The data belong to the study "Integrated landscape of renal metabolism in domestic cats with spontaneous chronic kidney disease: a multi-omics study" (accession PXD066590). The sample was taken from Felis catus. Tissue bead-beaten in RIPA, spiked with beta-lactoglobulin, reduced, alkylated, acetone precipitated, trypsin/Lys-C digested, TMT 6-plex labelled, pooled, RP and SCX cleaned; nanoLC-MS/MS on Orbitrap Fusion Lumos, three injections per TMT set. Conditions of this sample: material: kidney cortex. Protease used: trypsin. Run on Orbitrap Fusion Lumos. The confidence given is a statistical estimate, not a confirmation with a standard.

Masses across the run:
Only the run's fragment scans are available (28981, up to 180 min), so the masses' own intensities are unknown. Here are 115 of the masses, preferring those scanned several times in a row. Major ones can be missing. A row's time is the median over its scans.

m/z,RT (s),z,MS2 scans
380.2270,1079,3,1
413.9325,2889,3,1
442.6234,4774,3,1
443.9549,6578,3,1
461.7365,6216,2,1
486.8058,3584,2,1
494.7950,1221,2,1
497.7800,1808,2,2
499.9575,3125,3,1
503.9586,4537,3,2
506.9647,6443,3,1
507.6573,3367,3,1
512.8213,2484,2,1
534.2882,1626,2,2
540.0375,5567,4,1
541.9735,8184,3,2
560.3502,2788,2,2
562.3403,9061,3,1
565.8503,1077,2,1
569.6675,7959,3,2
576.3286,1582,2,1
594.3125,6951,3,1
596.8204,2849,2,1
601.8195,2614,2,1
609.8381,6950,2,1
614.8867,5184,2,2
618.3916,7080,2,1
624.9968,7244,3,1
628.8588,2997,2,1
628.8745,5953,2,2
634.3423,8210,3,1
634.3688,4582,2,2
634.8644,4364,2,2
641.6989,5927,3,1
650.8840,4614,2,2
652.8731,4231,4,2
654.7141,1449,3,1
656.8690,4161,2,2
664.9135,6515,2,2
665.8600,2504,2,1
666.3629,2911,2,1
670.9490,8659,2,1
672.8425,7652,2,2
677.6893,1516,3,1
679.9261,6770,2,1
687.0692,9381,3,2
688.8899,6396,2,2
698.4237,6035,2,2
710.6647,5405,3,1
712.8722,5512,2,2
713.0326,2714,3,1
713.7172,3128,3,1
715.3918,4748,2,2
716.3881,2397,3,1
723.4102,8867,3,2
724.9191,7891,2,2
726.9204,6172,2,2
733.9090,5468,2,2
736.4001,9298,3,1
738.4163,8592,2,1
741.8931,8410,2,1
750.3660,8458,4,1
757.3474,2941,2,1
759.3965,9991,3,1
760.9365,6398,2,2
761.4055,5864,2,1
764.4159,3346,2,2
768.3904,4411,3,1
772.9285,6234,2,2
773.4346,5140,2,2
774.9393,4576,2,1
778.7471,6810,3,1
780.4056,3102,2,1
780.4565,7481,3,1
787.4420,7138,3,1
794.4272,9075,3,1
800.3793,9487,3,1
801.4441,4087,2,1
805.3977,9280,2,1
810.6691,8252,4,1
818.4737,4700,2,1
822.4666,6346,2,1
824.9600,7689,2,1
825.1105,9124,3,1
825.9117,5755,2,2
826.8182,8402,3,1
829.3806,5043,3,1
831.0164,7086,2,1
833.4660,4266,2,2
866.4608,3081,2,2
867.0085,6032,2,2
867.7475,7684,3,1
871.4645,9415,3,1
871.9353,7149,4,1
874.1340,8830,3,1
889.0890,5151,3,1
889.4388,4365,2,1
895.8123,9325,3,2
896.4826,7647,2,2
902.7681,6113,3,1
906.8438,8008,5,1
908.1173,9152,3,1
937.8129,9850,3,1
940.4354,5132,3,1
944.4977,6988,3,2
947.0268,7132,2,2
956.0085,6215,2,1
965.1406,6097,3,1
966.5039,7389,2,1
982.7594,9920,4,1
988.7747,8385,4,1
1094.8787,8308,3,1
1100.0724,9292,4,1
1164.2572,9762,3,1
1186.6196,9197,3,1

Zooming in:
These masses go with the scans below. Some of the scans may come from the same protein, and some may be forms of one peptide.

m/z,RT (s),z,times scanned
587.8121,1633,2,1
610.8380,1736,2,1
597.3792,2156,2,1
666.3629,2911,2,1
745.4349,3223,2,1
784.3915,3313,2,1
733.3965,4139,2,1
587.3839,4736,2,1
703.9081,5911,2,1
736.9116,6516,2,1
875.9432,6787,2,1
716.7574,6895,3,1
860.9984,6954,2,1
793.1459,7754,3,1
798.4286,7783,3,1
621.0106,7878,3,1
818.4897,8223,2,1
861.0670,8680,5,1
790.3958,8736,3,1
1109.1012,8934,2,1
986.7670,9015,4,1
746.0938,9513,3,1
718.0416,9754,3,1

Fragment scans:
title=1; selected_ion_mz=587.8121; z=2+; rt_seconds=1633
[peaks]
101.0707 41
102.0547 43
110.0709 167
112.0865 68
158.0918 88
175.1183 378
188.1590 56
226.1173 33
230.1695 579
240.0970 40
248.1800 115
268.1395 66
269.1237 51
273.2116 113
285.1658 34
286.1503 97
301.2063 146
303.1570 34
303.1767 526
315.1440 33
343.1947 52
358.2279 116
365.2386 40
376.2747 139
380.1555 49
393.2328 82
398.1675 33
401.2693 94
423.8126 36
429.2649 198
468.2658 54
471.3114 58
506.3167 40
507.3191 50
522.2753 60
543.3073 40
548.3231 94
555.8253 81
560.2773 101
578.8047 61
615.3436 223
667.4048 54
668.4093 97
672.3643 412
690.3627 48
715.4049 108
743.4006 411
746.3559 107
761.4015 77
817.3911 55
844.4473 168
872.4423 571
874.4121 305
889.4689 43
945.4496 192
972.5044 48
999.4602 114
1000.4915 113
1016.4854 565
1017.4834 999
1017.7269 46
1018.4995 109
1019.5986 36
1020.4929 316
Assignments: [(230.17, "cleaved tag"), (872.44, "b7+"), (303.18, "y2+"), (672.36, "b5+"), (743.40, "b6+"), (175.12, "y1+"), (874.41, "y8+"), (615.34, "b4+"), (429.26, "b3+"), (844.45, "a7+"), (301.21, "b1+"), (358.23, "b2+"), (273.21, "a1+"), (715.40, "a6+"), (746.36, "y6+"), (560.28, "y5+"), (286.15, "y2-NH3+"), (401.27, "a3+"), (158.09, "y1-NH3+"), (112.09, "immonium R-NH3"), (578.80, "parent-H2O++"), (817.39, "y7+"), (102.05, "immonium E"), (101.07, "immonium Q"), (285.17, "y2-H2O+"), (315.14, "GAW internal")]
Hits: {"[TMT6plex]-AGAWGAEQR": "firm"}

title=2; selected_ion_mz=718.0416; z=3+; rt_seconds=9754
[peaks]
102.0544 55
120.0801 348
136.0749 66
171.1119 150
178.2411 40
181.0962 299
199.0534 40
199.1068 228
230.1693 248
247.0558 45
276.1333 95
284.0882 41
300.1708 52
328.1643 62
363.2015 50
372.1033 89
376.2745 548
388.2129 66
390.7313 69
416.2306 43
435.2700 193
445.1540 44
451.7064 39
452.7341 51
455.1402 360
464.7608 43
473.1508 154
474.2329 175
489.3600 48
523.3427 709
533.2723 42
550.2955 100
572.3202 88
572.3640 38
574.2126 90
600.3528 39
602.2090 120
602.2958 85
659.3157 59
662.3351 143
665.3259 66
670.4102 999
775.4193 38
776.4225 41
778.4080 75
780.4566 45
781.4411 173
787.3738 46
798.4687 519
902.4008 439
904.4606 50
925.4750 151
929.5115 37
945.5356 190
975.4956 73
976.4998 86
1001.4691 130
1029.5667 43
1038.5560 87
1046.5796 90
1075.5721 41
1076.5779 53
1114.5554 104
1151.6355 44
Assignments: [(902.40, "b6+"), (120.08, "immonium F"), (230.17, "cleaved tag"), (435.27, "y3+"), (925.48, "y7+"), (1001.47, "b7+"), (1114.56, "b8+"), (550.30, "y4+"), (1038.56, "y8+"), (602.30, "b3+"), (778.41, "y6+"), (665.33, "y5+"), (659.32, "b4+"), (102.05, "immonium E"), (904.46, "y15++"), (787.37, "b5+"), (1151.64, "y9+"), (533.27, "y4-NH3+")]
Hits: {"[TMT6plex]-DQEGQDVLLFIDN[Deamidated]IFR": "firm"}

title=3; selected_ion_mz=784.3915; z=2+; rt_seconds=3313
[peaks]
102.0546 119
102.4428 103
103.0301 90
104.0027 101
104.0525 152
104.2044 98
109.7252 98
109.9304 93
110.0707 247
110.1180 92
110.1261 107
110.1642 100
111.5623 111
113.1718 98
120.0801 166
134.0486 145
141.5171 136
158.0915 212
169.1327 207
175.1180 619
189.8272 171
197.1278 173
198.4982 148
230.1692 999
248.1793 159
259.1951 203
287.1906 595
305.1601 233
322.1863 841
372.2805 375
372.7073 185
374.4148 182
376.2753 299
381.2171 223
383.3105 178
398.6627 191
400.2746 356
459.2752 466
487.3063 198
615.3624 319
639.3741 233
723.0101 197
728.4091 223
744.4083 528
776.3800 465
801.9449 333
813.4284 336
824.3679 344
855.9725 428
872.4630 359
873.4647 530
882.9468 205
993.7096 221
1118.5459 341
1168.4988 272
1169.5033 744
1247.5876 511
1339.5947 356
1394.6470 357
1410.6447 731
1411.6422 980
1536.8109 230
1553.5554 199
Assignments: [(230.17, "cleaved tag"), (322.19, "y2+"), (175.12, "y1+"), (287.19, "b1+"), (744.41, "b5+"), (372.28, "a2+"), (872.46, "b6+"), (400.27, "b2+"), (824.37, "y6+"), (615.36, "b4+"), (1168.50, "y9+"), (305.16, "y2-NH3+"), (158.09, "y1-NH3+"), (259.20, "a1+"), (487.31, "b3+"), (120.08, "immonium F"), (104.05, "immonium M"), (102.05, "immonium E")]
Hits: {"[TMT6plex]-GISQEQMNEFR": "firm"}

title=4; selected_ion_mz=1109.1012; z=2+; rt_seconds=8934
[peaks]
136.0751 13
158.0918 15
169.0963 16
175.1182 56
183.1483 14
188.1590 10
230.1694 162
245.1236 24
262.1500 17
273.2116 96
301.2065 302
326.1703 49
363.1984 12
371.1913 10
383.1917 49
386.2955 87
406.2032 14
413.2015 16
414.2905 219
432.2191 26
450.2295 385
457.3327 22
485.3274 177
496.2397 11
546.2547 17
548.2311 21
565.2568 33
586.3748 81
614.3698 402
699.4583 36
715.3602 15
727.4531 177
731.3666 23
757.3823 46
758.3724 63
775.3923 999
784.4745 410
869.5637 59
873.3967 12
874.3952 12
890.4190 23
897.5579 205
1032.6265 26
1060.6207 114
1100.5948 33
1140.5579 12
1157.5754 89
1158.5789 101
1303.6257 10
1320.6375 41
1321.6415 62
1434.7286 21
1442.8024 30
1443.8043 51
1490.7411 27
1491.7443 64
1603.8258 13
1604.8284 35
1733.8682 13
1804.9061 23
Assignments: [(775.39, "y7+"), (784.47, "b6+"), (614.37, "b4+"), (450.23, "y4+"), (301.21, "b1+"), (414.29, "b2+"), (897.56, "b7+"), (727.45, "b5+"), (485.33, "b3+"), (230.17, "cleaved tag"), (1060.62, "b8+"), (1158.58, "y11+ 13C"), (273.21, "a1+"), (1157.58, "y11+"), (386.30, "a2+"), (586.37, "a4+"), (758.37, "y7-NH3+"), (1321.64, "y12+ 13C"), (869.56, "a7+"), (175.12, "y1+"), (1443.80, "b12+ 13C"), (383.19, "PAVD internal"), (326.17, "DPL internal"), (757.38, "y7-H2O+"), (1320.64, "y12+"), (699.46, "a5+"), (565.26, "y5+"), (1100.59, "parent-NH3++"), (1442.80, "b12+"), (1490.74, "y14+"), (432.22, "y4-H2O+"), (1032.63, "a8+"), (245.12, "y2-NH3+"), (890.42, "y8+"), (457.33, "a3+"), (548.23, "y5-NH3+"), (262.15, "y2+"), (413.20, "PLDS internal"), (169.10, "PA internal"), (158.09, "y1-NH3+"), (1603.83, "y15+"), (136.08, "immonium Y"), (363.20, "y3+"), (874.40, "y8-NH3+ 13C"), (873.40, "y8-NH3+"), (1140.56, "y11-NH3+"), (371.19, "AELG internal")]
Hits: {"[TMT6plex]-AIAELGIYPAVDPLDSTSR": "firm"}

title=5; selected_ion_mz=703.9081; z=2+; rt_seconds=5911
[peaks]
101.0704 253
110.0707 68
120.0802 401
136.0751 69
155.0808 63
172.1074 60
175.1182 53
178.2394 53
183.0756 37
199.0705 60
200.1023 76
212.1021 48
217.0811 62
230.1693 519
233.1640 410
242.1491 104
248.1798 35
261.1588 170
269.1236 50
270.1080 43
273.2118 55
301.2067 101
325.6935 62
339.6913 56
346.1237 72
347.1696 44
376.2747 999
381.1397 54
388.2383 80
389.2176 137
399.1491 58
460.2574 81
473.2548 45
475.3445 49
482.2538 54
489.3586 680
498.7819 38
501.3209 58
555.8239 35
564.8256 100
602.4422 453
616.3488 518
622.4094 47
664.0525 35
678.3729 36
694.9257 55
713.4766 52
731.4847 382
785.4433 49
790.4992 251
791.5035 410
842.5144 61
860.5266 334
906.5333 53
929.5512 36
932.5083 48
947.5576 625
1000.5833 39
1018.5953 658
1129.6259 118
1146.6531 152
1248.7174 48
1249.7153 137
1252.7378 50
Assignments: [(376.27, "y1+"), (489.36, "y2+"), (1018.60, "y7+"), (947.56, "y6+"), (230.17, "cleaved tag"), (602.44, "y3+"), (233.16, "a2+"), (120.08, "immonium F"), (731.48, "y4+"), (860.53, "y5+"), (101.07, "immonium Q"), (261.16, "b2+"), (1146.65, "y8+"), (389.22, "b3+"), (1129.63, "y8-NH3+"), (242.15, "LQ internal"), (564.83, "y8-H2O++"), (460.26, "b4+"), (200.10, "QA internal"), (346.12, "SEE internal"), (217.08, "SE internal"), (842.51, "y5-H2O+"), (199.07, "SE-H2O internal"), (172.11, "QA-CO internal"), (713.48, "y4-H2O+"), (1000.58, "y7-H2O+"), (929.55, "y6-H2O+")]
Hits: {"FLQASEELLK[TMT6plex]": "firm"}

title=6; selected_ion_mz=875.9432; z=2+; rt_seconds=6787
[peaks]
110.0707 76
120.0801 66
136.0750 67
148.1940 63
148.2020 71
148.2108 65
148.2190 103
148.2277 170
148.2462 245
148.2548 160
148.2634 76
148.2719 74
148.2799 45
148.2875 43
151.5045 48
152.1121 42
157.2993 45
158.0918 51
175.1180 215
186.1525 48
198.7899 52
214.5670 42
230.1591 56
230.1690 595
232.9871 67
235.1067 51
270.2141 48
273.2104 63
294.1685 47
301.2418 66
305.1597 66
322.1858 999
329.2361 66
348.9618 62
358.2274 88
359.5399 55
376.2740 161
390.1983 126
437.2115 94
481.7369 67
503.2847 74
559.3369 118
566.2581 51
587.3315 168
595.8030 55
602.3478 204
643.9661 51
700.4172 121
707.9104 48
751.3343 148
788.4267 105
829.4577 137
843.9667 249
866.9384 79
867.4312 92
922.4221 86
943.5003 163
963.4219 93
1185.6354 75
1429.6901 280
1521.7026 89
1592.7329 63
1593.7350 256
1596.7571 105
Assignments: [(322.19, "y2+"), (230.17, "cleaved tag"), (1429.69, "b11+"), (175.12, "y1+"), (587.33, "b4+"), (943.50, "b7+"), (829.46, "b6+"), (700.42, "b5+"), (559.34, "a4+"), (437.21, "y3+"), (867.43, "parent-NH3++"), (358.23, "b2+"), (922.42, "y7+"), (866.94, "parent-H2O++"), (1185.64, "b9+"), (305.16, "y2-NH3+"), (120.08, "immonium F"), (273.21, "a1+"), (566.26, "y4+"), (158.09, "y1-NH3+")]
Hits: {"[TMT6plex]-AGTQIENIEEDFR": "firm"}

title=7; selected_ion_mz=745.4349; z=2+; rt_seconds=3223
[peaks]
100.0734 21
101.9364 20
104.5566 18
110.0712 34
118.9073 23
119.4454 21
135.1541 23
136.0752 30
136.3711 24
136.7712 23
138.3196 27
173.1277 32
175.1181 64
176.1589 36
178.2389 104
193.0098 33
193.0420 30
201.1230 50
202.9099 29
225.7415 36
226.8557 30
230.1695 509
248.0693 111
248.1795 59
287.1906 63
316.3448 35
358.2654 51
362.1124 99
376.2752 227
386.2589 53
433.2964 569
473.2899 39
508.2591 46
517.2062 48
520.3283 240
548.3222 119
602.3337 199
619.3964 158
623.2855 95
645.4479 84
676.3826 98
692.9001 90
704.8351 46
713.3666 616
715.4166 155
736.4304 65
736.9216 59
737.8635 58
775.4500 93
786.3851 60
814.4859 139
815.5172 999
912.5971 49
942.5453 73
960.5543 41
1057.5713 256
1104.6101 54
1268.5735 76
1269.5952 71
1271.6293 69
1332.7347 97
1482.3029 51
Assignments: [(433.30, "y2+"), (230.17, "cleaved tag"), (1057.57, "b8+"), (376.28, "y1+"), (602.33, "b4+"), (715.42, "b5+"), (814.49, "b6+"), (548.32, "y3+"), (676.38, "y4+"), (775.45, "y5+"), (942.55, "b7+"), (736.43, "parent-H2O++"), (287.19, "b1+"), (736.92, "parent-NH3++"), (1104.61, "y8+"), (386.26, "b2+"), (358.27, "a2+"), (473.29, "b3+")]
Hits: {"[TMT6plex]-GVSEIVQN[Deamidated]GK[TMT6plex]": "firm"}

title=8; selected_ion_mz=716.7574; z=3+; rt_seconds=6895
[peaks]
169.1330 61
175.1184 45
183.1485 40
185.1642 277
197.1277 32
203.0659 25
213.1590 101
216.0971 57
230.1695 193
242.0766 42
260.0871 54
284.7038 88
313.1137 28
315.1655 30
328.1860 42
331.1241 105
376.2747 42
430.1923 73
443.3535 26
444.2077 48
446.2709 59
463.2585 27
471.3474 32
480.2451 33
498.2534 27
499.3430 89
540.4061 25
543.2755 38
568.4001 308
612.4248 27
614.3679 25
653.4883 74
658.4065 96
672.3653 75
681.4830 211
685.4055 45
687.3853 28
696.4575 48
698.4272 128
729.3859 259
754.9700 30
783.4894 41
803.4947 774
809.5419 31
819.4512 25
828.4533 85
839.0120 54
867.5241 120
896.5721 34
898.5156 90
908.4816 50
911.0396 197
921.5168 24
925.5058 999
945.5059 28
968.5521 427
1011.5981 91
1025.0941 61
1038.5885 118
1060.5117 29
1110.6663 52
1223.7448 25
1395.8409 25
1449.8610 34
Assignments: [(925.51, "y9+"), (803.49, "y13++"), (968.55, "y17++"), (568.40, "PIK[TMT6plex] internal"), (185.16, "a2+"), (729.39, "y7+"), (681.48, "PIK[TMT6plex]I internal"), (911.04, "y16++"), (230.17, "cleaved tag"), (698.43, "y11++"), (867.52, "y15++"), (1038.59, "y10+"), (331.12, "DSGA internal"), (213.16, "b2+"), (828.45, "y8+"), (672.37, "y6+"), (169.13, "PV-CO internal"), (1025.09, "y18++"), (446.27, "y4+"), (216.10, "SGA internal"), (839.01, "y14++"), (260.09, "DSG internal"), (1110.67, "b9+"), (908.48, "y9-NH3+"), (175.12, "y1+"), (328.19, "b3+"), (242.08, "DSG-H2O internal"), (543.28, "b6+"), (480.25, "PVGPE internal"), (197.13, "PV internal"), (471.35, "IK[TMT6plex] internal"), (754.97, "y12++"), (498.25, "PETLG internal"), (463.26, "y9++"), (443.35, "IK[TMT6plex]-CO internal"), (203.07, "DS internal"), (1223.74, "b10+"), (1395.84, "y11+")]
Hits: {"VLDSGAPIK[TMT6plex]IPVGPETLGR": "firm"}

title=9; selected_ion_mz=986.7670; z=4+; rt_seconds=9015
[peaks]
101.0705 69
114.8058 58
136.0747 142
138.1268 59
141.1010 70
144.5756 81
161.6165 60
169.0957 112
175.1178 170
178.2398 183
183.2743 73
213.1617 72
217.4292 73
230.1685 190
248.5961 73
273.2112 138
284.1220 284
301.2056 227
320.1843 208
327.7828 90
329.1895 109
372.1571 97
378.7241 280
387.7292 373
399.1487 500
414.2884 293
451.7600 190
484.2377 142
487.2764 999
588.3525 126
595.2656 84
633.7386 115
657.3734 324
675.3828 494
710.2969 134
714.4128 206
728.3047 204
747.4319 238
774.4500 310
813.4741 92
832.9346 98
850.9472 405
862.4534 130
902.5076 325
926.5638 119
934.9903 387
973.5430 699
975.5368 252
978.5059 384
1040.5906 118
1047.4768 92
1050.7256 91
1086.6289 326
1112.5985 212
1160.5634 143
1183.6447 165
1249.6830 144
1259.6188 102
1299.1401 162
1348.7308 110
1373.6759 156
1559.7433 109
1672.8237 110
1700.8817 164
Assignments: [(973.54, "b8+"), (399.15, "PADD internal"), (675.38, "b5+"), (850.95, "y16++"), (934.99, "y18++"), (1086.63, "b9+"), (902.51, "b7+"), (657.37, "b5-H2O+"), (774.45, "b6+"), (284.12, "PAD internal"), (975.54, "y9+"), (747.43, "y7+"), (1112.60, "y10+"), (230.17, "cleaved tag"), (175.12, "y1+"), (1183.64, "y11+"), (1700.88, "y16+"), (1249.68, "b10+"), (136.07, "immonium Y"), (862.45, "y8+"), (588.35, "b4+"), (101.07, "immonium Q")]
Hits: {"[TMT6plex]-GSITSVQAIYVPADDLTDPAPATTFAHLDATTVLSR": "good"}

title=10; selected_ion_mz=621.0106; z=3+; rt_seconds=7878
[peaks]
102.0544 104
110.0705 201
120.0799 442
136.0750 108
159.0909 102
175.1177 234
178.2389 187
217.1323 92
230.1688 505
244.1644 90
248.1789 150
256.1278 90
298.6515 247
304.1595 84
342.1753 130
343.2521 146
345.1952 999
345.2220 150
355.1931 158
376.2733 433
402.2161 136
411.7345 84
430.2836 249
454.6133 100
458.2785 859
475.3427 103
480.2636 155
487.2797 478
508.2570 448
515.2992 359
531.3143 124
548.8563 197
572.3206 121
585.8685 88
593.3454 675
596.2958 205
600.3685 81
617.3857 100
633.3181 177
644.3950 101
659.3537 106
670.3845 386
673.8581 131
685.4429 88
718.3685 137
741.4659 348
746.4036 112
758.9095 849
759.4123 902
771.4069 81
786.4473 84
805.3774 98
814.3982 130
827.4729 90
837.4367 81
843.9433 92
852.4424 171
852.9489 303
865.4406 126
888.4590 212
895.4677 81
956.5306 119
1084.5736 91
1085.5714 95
Assignments: [(345.20, "b1+"), (759.41, "b5+"), (230.17, "cleaved tag"), (487.28, "y8++"), (120.08, "immonium F"), (670.38, "y6+"), (515.30, "b3+"), (175.12, "y1+"), (888.46, "b6+"), (345.22, "y3+"), (402.22, "b2+"), (673.86, "y11++"), (956.53, "y8-NH3+"), (102.05, "immonium E"), (1085.57, "y9-NH3+"), (843.94, "b13++"), (1084.57, "y9-H2O+")]
Hits: {"[TMT6plex]-N[Deamidated]GIPFEFRPVELGR": "firm"}

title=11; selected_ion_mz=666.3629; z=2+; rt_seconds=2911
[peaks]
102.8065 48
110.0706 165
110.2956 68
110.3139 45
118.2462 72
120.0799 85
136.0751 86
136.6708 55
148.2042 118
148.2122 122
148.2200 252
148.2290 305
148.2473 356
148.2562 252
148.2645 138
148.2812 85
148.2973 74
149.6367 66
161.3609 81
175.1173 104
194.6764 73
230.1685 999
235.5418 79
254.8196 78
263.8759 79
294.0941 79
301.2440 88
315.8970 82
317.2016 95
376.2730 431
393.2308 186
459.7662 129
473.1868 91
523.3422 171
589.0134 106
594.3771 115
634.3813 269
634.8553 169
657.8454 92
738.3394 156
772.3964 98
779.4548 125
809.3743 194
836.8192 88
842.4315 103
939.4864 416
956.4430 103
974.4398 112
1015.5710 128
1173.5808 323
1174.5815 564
Assignments: [(230.17, "cleaved tag"), (376.27, "y1+"), (939.49, "y6+"), (809.37, "b5+"), (393.23, "b1+"), (523.34, "y2+"), (738.34, "b4+"), (779.45, "y5+"), (594.38, "y3+"), (956.44, "b6+"), (657.85, "parent-NH3++"), (136.08, "immonium Y"), (120.08, "immonium F")]
Hits: {"[TMT6plex]-YC[Carbamidomethyl]ANAFK[TMT6plex]": "firm"}

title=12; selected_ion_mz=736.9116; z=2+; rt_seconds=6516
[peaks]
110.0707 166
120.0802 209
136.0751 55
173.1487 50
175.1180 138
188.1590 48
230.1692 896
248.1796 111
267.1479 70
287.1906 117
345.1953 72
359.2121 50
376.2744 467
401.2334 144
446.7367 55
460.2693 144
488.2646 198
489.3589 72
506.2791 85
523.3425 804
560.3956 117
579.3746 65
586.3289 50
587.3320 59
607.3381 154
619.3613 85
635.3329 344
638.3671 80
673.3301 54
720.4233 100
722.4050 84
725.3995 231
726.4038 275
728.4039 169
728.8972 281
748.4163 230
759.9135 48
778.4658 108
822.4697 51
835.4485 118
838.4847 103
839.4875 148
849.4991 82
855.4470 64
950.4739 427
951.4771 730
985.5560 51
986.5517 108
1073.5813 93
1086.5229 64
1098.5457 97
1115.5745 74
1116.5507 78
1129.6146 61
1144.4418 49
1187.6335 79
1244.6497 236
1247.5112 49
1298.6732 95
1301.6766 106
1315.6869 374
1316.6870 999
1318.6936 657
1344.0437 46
Assignments: [(230.17, "cleaved tag"), (523.34, "y2+"), (376.27, "y1+"), (950.47, "b7+"), (635.33, "b4+"), (725.40, "y4+"), (748.42, "b5+"), (120.08, "immonium F"), (488.26, "b3+"), (607.34, "a4+"), (460.27, "a3+"), (401.23, "b2+"), (835.45, "b6+"), (287.19, "b1+"), (838.48, "y5+"), (720.42, "a5+"), (638.37, "y3+"), (985.56, "y6+")]
Hits: {"[TMT6plex]-GNSFISDFK[TMT6plex]": "firm"}

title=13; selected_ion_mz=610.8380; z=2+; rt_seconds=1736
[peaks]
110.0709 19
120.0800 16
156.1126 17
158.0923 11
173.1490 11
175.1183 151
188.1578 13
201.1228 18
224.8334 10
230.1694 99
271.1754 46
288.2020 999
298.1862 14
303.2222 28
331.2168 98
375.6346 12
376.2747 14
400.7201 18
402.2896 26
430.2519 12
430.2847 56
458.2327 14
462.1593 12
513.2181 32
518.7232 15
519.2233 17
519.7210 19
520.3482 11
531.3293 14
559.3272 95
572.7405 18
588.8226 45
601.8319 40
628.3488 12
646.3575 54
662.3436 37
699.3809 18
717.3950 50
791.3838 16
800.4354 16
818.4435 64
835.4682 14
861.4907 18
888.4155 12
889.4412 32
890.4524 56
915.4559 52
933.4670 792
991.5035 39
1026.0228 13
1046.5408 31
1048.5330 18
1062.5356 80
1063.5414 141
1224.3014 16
Assignments: [(288.20, "y2+"), (933.47, "b7+"), (175.12, "y1+"), (230.17, "cleaved tag"), (331.22, "b1+"), (559.33, "b3+"), (818.44, "b6+"), (430.28, "b2+"), (890.45, "y8+"), (646.36, "b4+"), (915.46, "b7-H2O+"), (717.40, "b5+"), (271.18, "y2-NH3+"), (601.83, "parent-H2O++"), (662.34, "y6+"), (303.22, "a1+"), (402.29, "a2+"), (699.38, "b5-H2O+"), (800.44, "b6-H2O+"), (791.38, "y7+"), (531.33, "a3+"), (628.35, "b4-H2O+"), (158.09, "y1-NH3+")]
Hits: {"[TMT6plex]-TVESATDIR": "firm"}

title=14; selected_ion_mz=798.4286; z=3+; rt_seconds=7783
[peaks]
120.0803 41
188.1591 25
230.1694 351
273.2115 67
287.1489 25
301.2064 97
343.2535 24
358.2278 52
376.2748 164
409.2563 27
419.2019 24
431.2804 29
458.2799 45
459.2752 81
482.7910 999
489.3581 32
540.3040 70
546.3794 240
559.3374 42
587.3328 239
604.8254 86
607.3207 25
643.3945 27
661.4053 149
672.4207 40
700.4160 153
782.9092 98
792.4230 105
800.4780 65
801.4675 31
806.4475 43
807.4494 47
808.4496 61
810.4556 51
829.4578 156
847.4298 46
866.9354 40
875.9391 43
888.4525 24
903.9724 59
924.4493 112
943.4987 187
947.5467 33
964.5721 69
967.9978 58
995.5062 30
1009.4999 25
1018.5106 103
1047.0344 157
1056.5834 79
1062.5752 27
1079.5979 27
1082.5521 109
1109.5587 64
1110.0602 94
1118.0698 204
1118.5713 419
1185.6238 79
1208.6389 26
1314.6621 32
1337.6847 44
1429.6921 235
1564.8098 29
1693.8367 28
Compared with scan 6, the neutral mass is about 642.39 Da heavier. Recurring here: scan 6's b2+, b4+, b5+, b6+, b7+, b9+ and b11+. Moved by the same mass: that scan's y2+ to 964.57 (y6+ here), y3+ to 1079.60 (y7+ here), y4+ to 1208.64 (y8+ here), y7+ to 1564.81 (y11+ here).
Assignments: [(482.79, "y6++"), (230.17, "cleaved tag"), (546.38, "y3+"), (587.33, "b4+"), (1429.69, "b11+"), (943.50, "b7+"), (376.27, "y1+"), (1047.03, "y16++"), (829.46, "b6+"), (700.42, "b5+"), (661.41, "y4+"), (924.45, "b14++"), (792.42, "parent-H2O+++"), (782.91, "y11++"), (301.21, "b1+"), (604.83, "y8++"), (459.28, "b3+"), (1185.62, "b9+"), (1056.58, "b8+"), (540.30, "y7++"), (964.57, "y6+"), (273.21, "a1+"), (800.48, "y5-NH3+"), (903.97, "y13++"), (968.00, "y14++"), (358.23, "b2+"), (847.43, "y12++"), (1337.68, "y9+"), (559.34, "a4+"), (120.08, "immonium F"), (866.94, "b13++"), (672.42, "a5+"), (947.55, "y6-NH3+"), (1314.66, "b10+"), (489.36, "y2+"), (801.47, "a6+"), (1564.81, "y11+"), (431.28, "a3+"), (409.26, "y5++"), (643.39, "y4-H2O+"), (1062.58, "y7-NH3+"), (1079.60, "y7+"), (1208.64, "y8+"), (1009.50, "b16++"), (419.20, "DFR internal")]
Hits: {"[TMT6plex]-AGTQIENIEEDFRDGLK[TMT6plex]": "firm"}

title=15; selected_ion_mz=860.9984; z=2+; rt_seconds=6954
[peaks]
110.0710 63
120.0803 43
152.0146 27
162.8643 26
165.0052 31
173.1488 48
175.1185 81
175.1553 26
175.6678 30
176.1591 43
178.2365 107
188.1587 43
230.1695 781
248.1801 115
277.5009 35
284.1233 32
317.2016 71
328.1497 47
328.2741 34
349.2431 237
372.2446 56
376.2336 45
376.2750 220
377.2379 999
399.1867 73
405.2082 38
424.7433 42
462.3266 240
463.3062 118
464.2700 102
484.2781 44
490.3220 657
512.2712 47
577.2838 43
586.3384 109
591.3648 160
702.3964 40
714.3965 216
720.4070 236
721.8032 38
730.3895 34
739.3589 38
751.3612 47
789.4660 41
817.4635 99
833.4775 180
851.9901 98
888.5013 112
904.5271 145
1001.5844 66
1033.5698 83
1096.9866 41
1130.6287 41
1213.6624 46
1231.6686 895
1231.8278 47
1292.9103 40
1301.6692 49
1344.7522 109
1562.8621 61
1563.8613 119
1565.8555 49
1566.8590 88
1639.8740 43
Assignments: [(377.24, "b1+"), (1231.67, "y9+"), (230.17, "cleaved tag"), (490.32, "b2+"), (462.33, "a2+"), (349.24, "a1+"), (720.41, "y4+"), (376.28, "y1+"), (591.36, "y3+"), (904.53, "y6+"), (463.31, "y2+"), (888.50, "b6+"), (1344.75, "y10+"), (817.46, "b5+"), (851.99, "parent-H2O++"), (1033.57, "y7+"), (399.19, "PTEA internal"), (1001.58, "b7+"), (512.27, "PTEAI internal"), (328.15, "PTE internal"), (1213.66, "y9-H2O+"), (120.08, "immonium F"), (789.47, "a5+"), (1130.63, "b8+"), (702.40, "y4-H2O+")]
Hits: {"[TMT6plex]-FIPTEAIEQSK[TMT6plex]": "firm"}

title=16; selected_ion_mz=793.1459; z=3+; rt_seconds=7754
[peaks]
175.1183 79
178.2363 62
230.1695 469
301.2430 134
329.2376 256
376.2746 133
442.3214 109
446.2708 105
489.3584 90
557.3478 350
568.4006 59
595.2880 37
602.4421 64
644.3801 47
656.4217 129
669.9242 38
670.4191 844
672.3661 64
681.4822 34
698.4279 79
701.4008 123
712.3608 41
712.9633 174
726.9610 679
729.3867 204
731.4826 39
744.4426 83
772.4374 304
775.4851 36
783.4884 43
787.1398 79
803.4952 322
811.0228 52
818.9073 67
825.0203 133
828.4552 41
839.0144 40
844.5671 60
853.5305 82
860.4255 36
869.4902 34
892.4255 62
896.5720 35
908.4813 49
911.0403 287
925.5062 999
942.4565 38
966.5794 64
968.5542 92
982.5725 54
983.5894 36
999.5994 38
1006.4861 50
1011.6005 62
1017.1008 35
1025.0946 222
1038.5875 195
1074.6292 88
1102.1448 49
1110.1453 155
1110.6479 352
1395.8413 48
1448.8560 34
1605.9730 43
Against scan 8, this peptide measures about 229.17 Da heavier. Recurring here: scan 8's y10+, y11+, y11++, y13++, y14++, y16++, y17++ and y18++. Moved by the same mass: that scan's b2+ to 442.32, b3+ to 557.35, b6+ to 772.44.
Assignments: [(925.51, "y9+"), (670.42, "b9++"), (726.96, "b10++"), (230.17, "cleaved tag"), (557.35, "b3+"), (803.50, "y13++"), (772.44, "b6+"), (911.04, "y16++"), (329.24, "b1+"), (1025.09, "y18++"), (729.39, "y7+"), (1038.59, "y10+"), (301.24, "a1+"), (825.02, "b12++"), (701.40, "b5+"), (442.32, "b2+"), (446.27, "y4+"), (968.55, "y17++"), (744.44, "a6+"), (853.53, "b13++"), (175.12, "y1+"), (787.14, "parent-H2O+++"), (698.43, "y11++"), (672.37, "y6+"), (966.58, "b15++"), (568.40, "PIK[TMT6plex] internal"), (982.57, "b8+"), (908.48, "y9-NH3+"), (1395.84, "y11+"), (644.38, "b4+"), (1605.97, "y13+"), (828.46, "y8+"), (712.36, "y7-NH3+"), (839.01, "y14++"), (775.49, "b11++"), (1017.10, "b16++"), (869.49, "b7+"), (681.48, "PIK[TMT6plex]I internal")]
Hits: {"[TMT6plex]-VLDSGAPIK[TMT6plex]IPVGPETLGR": "firm"}

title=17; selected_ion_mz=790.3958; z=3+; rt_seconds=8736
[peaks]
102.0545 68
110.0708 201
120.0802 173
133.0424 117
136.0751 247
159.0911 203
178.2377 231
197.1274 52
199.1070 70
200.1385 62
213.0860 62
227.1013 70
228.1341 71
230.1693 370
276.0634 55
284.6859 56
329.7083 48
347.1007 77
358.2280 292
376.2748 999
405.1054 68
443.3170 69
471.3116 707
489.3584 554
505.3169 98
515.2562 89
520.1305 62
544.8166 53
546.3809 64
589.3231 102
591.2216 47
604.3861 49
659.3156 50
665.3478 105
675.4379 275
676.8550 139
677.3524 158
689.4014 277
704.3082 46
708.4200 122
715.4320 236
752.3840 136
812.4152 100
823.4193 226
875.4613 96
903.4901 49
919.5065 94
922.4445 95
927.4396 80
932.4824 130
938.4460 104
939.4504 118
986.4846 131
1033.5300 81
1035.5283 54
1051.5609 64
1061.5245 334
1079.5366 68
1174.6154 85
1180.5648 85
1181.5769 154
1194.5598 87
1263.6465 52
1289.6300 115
Assignments: [(376.27, "y1+"), (230.17, "cleaved tag"), (136.08, "immonium Y"), (823.42, "b5+"), (120.08, "immonium F"), (752.38, "b4+"), (986.48, "b6+"), (133.04, "immonium C(cam)"), (665.35, "y3+"), (589.32, "b3+"), (812.42, "y4+"), (505.32, "y2+"), (927.44, "y5+"), (102.05, "immonium E")]
Hits: {"[TMT6plex]-EVMYAYVDQLDFC[Carbamidomethyl]EK[TMT6plex] with an M+1 precursor": "firm"}

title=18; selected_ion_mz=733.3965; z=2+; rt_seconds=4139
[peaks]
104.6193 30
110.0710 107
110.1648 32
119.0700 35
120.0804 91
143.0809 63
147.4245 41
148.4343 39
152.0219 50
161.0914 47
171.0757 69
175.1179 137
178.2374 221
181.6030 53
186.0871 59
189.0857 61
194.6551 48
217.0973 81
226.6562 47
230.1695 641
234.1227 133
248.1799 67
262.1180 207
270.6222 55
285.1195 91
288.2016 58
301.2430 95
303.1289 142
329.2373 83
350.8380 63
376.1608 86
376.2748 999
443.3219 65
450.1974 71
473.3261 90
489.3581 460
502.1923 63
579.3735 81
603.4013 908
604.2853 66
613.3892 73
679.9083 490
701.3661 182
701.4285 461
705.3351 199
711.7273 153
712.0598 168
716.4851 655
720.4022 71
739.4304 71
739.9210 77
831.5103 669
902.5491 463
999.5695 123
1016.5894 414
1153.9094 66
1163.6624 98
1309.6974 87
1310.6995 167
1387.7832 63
Assignments: [(376.27, "y1+"), (603.40, "y3+"), (831.51, "y5+"), (716.49, "y4+"), (230.17, "cleaved tag"), (902.55, "y6+"), (489.36, "y2+"), (1016.59, "y7+"), (262.12, "NF internal"), (303.13, "b3+"), (234.12, "NF-CO internal"), (999.57, "y7-NH3+"), (1163.66, "y8+"), (120.08, "immonium F"), (285.12, "b3-H2O+"), (376.16, "NFN internal"), (450.20, "b4+"), (171.08, "b2-H2O+"), (189.09, "b2+"), (186.09, "NA internal"), (161.09, "a2+")]
Hits: {"TSNFNADINLK[TMT6plex]": "firm"}

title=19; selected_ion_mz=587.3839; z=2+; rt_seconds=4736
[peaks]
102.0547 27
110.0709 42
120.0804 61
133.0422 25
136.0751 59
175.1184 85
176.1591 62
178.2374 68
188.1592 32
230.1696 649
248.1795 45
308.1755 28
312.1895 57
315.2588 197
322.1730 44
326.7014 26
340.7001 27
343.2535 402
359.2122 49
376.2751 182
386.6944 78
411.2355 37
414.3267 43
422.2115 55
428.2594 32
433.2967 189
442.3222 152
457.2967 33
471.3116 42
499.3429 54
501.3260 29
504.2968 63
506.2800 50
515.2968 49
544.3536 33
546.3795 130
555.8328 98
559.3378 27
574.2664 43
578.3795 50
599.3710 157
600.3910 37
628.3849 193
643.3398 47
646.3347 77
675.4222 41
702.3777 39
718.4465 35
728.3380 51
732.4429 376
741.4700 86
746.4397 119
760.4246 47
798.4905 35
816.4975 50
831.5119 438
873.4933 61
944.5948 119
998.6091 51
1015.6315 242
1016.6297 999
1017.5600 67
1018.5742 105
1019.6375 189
Assignments: [(230.17, "cleaved tag"), (831.51, "y6+"), (343.25, "b1+"), (732.44, "y5+"), (315.26, "a1+"), (628.38, "b4+"), (433.30, "y2+"), (376.28, "y1+"), (442.32, "b2+"), (546.38, "y3+"), (741.47, "b5+"), (499.34, "b3+"), (578.38, "parent-H2O++"), (414.33, "a2+"), (675.42, "y4+"), (600.39, "a4+"), (798.49, "b6+"), (102.05, "immonium E")]
Hits: {"[TMT6plex]-LVGEIGK[TMT6plex]": "speculative", "[TMT6plex]-LGVEIGK[TMT6plex]": "speculative"}

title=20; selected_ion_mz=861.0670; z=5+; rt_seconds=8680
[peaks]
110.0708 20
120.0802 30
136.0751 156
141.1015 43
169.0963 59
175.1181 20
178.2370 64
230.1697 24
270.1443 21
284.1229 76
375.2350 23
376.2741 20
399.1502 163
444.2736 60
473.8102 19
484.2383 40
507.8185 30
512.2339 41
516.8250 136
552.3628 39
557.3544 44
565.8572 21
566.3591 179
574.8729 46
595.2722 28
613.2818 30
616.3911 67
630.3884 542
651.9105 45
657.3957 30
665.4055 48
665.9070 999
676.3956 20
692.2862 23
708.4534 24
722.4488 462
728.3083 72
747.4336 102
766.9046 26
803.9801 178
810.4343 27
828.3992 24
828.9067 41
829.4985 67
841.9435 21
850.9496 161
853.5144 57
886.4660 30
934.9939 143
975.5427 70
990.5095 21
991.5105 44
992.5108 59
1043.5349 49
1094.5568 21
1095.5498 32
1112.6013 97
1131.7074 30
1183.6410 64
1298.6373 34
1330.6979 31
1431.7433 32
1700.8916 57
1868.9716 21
Relative to scan 9, the neutral mass is about 357.26 Da heavier. Shared peaks include scan 9's y1+, y7+, y9+, y10+, y11+, y16+, y16++ and y18++. Moved by the same mass: scan 9's b6+ to 1131.71 (b7+ here).
Assignments: [(665.91, "b9++"), (630.39, "b8++"), (722.45, "b10++"), (566.36, "b7++"), (803.98, "b11++"), (399.15, "PADD internal"), (850.95, "y16++"), (136.08, "immonium Y"), (934.99, "y18++"), (516.83, "b6++"), (747.43, "y7+"), (1112.60, "y10+"), (284.12, "PAD internal"), (975.54, "y9+"), (1183.64, "y11+"), (169.10, "PA internal"), (992.51, "y19++"), (853.51, "b12++"), (1700.89, "y16+"), (557.35, "b7-H2O++"), (141.10, "PA-CO internal"), (512.23, "PADDL internal"), (1298.64, "y25++"), (1431.74, "y13+"), (1330.70, "y12+"), (886.47, "y17++"), (657.40, "b9-NH3++"), (507.82, "b6-H2O++"), (1131.71, "b7+"), (120.08, "immonium F"), (613.28, "PADDLT internal"), (766.90, "y14++"), (230.17, "cleaved tag"), (375.24, "y3+"), (841.94, "y16-H2O++"), (270.14, "PAT internal"), (1868.97, "y18+"), (110.07, "immonium H"), (175.12, "y1+"), (676.40, "y6+")]
Hits: {"[TMT6plex]-K[TMT6plex]GSITSVQAIYVPADDLTDPAPATTFAHLDATTVLSR": "firm"}

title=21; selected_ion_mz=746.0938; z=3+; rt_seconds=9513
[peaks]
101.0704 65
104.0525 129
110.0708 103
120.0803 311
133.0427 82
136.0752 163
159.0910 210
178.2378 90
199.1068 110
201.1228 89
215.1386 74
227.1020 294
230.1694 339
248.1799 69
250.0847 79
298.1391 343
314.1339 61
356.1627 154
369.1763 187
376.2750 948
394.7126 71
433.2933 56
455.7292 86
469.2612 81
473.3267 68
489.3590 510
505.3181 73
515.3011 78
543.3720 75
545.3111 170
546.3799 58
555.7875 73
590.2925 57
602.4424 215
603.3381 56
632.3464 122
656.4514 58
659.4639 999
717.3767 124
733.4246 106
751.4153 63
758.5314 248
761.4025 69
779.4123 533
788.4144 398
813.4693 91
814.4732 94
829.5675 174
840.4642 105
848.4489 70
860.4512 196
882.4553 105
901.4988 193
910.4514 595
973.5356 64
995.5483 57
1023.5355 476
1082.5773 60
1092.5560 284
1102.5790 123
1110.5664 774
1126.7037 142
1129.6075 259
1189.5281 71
Assignments: [(659.46, "y4+"), (376.28, "y1+"), (1110.57, "b8+"), (910.45, "b6+"), (779.41, "b5+"), (489.36, "y2+"), (1023.54, "b7+"), (298.14, "PEA internal"), (230.17, "cleaved tag"), (120.08, "immonium F"), (227.10, "PE internal"), (1092.56, "b8-H2O+"), (758.53, "y5+"), (602.44, "y3+"), (369.18, "PEAA internal"), (829.57, "y6+"), (545.31, "b3+"), (1126.70, "y9+"), (104.05, "immonium M"), (632.35, "b4+"), (199.11, "PE-CO internal"), (882.46, "a6+"), (201.12, "LS internal"), (761.40, "b5-H2O+"), (751.42, "a5+"), (314.13, "SPE internal"), (1082.58, "a8+")]
Hits: {"[TMT6plex]-SLDSFMLSPEAAVGLLK[TMT6plex]": "firm"}

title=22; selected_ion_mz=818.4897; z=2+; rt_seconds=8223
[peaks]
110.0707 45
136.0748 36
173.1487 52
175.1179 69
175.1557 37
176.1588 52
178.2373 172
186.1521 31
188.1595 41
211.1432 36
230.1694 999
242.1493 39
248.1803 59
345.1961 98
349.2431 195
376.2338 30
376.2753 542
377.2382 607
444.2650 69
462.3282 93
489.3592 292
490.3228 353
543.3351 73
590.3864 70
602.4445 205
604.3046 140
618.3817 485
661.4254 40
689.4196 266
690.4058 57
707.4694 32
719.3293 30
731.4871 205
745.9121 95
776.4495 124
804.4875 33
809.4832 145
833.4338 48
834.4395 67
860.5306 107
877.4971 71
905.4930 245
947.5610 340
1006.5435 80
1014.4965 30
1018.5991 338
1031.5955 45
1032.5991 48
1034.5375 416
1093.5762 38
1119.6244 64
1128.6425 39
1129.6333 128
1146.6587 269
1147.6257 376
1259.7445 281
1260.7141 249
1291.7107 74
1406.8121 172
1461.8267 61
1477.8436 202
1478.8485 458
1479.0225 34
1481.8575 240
Compared with scan 5, the neutral mass is about 229.16 Da heavier. The peaks in common include scan 5's y1+, y2+, y3+, y4+, y5+, y6+, y7+ and y8+. Shifted by that mass: that scan's b2+ to 490.32, b3+ to 618.38, b4+ to 689.42.
Assignments: [(230.17, "cleaved tag"), (377.24, "b1+"), (376.28, "y1+"), (618.38, "b3+"), (1034.54, "b7+"), (1147.63, "b8+"), (490.32, "b2+"), (947.56, "y6+"), (1018.60, "y7+"), (489.36, "y2+"), (1259.74, "y9+"), (1146.66, "y8+"), (689.42, "b4+"), (1260.71, "b9+"), (905.49, "b6+"), (731.49, "y4+"), (602.44, "y3+"), (349.24, "a1+"), (809.48, "parent-H2O++"), (1129.63, "y8-NH3+"), (776.45, "b5+"), (860.53, "y5+"), (462.33, "a2+"), (1006.54, "a7+"), (877.50, "a6+"), (590.39, "a3+"), (1119.62, "a8+"), (661.43, "a4+"), (1128.64, "y8-H2O+"), (242.15, "LQ internal")]
Hits: {"[TMT6plex]-FLQASEELLK[TMT6plex]": "firm"}

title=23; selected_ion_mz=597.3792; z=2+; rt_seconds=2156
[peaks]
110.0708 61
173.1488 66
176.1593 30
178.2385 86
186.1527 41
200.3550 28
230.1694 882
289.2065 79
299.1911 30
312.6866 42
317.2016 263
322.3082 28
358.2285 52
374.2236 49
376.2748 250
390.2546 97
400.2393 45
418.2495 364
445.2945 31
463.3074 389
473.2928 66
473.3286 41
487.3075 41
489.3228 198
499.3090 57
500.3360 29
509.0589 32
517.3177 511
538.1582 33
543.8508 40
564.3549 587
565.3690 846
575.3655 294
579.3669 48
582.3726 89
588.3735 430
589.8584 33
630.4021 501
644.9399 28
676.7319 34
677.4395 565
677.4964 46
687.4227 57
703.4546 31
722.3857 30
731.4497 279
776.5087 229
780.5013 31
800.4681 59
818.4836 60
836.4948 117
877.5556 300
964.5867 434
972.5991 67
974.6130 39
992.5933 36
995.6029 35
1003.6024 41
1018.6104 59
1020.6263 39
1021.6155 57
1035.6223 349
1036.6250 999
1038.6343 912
Assignments: [(230.17, "cleaved tag"), (564.35, "y3+"), (677.44, "y4+"), (517.32, "b3+"), (630.40, "b4+"), (588.37, "parent-H2O++"), (463.31, "y2+"), (877.56, "y6+"), (731.45, "b5+"), (317.20, "b1+"), (376.27, "y1+"), (489.32, "a3+"), (289.21, "a1+"), (818.48, "b6+"), (800.47, "b6-H2O+"), (499.31, "b3-H2O+"), (703.45, "a5+"), (445.29, "y2-H2O+")]
Hits: {"[TMT6plex]-SSLITSK[TMT6plex]": "fair"}

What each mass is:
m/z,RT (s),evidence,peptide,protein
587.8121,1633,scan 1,[TMT6plex]-AGAWGAEQR,LGALS1
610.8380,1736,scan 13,[TMT6plex]-TVESATDIR,LAMP1
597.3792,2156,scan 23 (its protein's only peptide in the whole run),[TMT6plex]-SSLITSK[TMT6plex] (uncertain),"Alpha-endosulfine (A0ABI7ZTR7), if the peptide is right (rests on one peptide)"
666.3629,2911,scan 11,[TMT6plex]-YC[Carbamidomethyl]ANAFK[TMT6plex],PSMC3
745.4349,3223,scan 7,[TMT6plex]-GVSEIVQN[Deamidated]GK[TMT6plex],FABP1
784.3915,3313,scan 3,[TMT6plex]-GISQEQMNEFR,ACTN1
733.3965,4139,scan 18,TSNFNADINLK[TMT6plex],Complement component C9 (A0ABI8A5A3)
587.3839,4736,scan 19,[TMT6plex]-LVGEIGK[TMT6plex] (only a guess),-
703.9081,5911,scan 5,FLQASEELLK[TMT6plex],NME2
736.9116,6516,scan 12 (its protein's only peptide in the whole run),[TMT6plex]-GNSFISDFK[TMT6plex],UGT3A2 (rests on one peptide)
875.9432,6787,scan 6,[TMT6plex]-AGTQIENIEEDFR,ACTN1
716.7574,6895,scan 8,VLDSGAPIK[TMT6plex]IPVGPETLGR,ATP5F1B
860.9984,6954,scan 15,[TMT6plex]-FIPTEAIEQSK[TMT6plex],Complement component C9 (A0ABI8A5A3)
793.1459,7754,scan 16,[TMT6plex]-VLDSGAPIK[TMT6plex]IPVGPETLGR,ATP5F1B
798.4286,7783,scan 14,[TMT6plex]-AGTQIENIEEDFRDGLK[TMT6plex],ACTN1
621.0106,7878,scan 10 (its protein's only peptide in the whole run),[TMT6plex]-N[Deamidated]GIPFEFRPVELGR,glutathione transferase (A0ABI7XWY5) (rests on one peptide)
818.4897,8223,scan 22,[TMT6plex]-FLQASEELLK[TMT6plex],NME2
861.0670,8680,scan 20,[TMT6plex]-K[TMT6plex]GSITSVQAIYVPADDLTDPAPATTFAHLDATTVLSR,ATP5F1B
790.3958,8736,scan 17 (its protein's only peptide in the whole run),[TMT6plex]-EVMYAYVDQLDFC[Carbamidomethyl]EK[TMT6plex] with an M+1 precursor,ARFGEF2 (rests on one peptide)
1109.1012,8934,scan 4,[TMT6plex]-AIAELGIYPAVDPLDSTSR,ATP5F1B
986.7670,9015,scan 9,[TMT6plex]-GSITSVQAIYVPADDLTDPAPATTFAHLDATTVLSR,ATP5F1B
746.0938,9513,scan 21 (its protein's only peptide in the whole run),[TMT6plex]-SLDSFMLSPEAAVGLLK[TMT6plex],TNPO3 (rests on one peptide)
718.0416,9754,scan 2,[TMT6plex]-DQEGQDVLLFIDN[Deamidated]IFR,ATP5F1B

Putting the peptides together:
- Scans 2, 4, 8, 9, 16 and 20: 5 peptides of ATP synthase subunit beta (ATP5F1B, A0ABI7XJT4). These scans cover residues 125-143, 295-310 and 351-406 of its 528 residues.
- Scans 3, 6 and 14: 3 peptides of Actinin alpha 1 (ACTN1, A0ABI8ADT8). These scans cover residues 48-64 and 751-761 of its 923 residues.
- Scans 15 and 18: 2 peptides of Complement component C9 (C9, A0ABI8A5A3). These scans cover residues 232-253 of its 562 residues.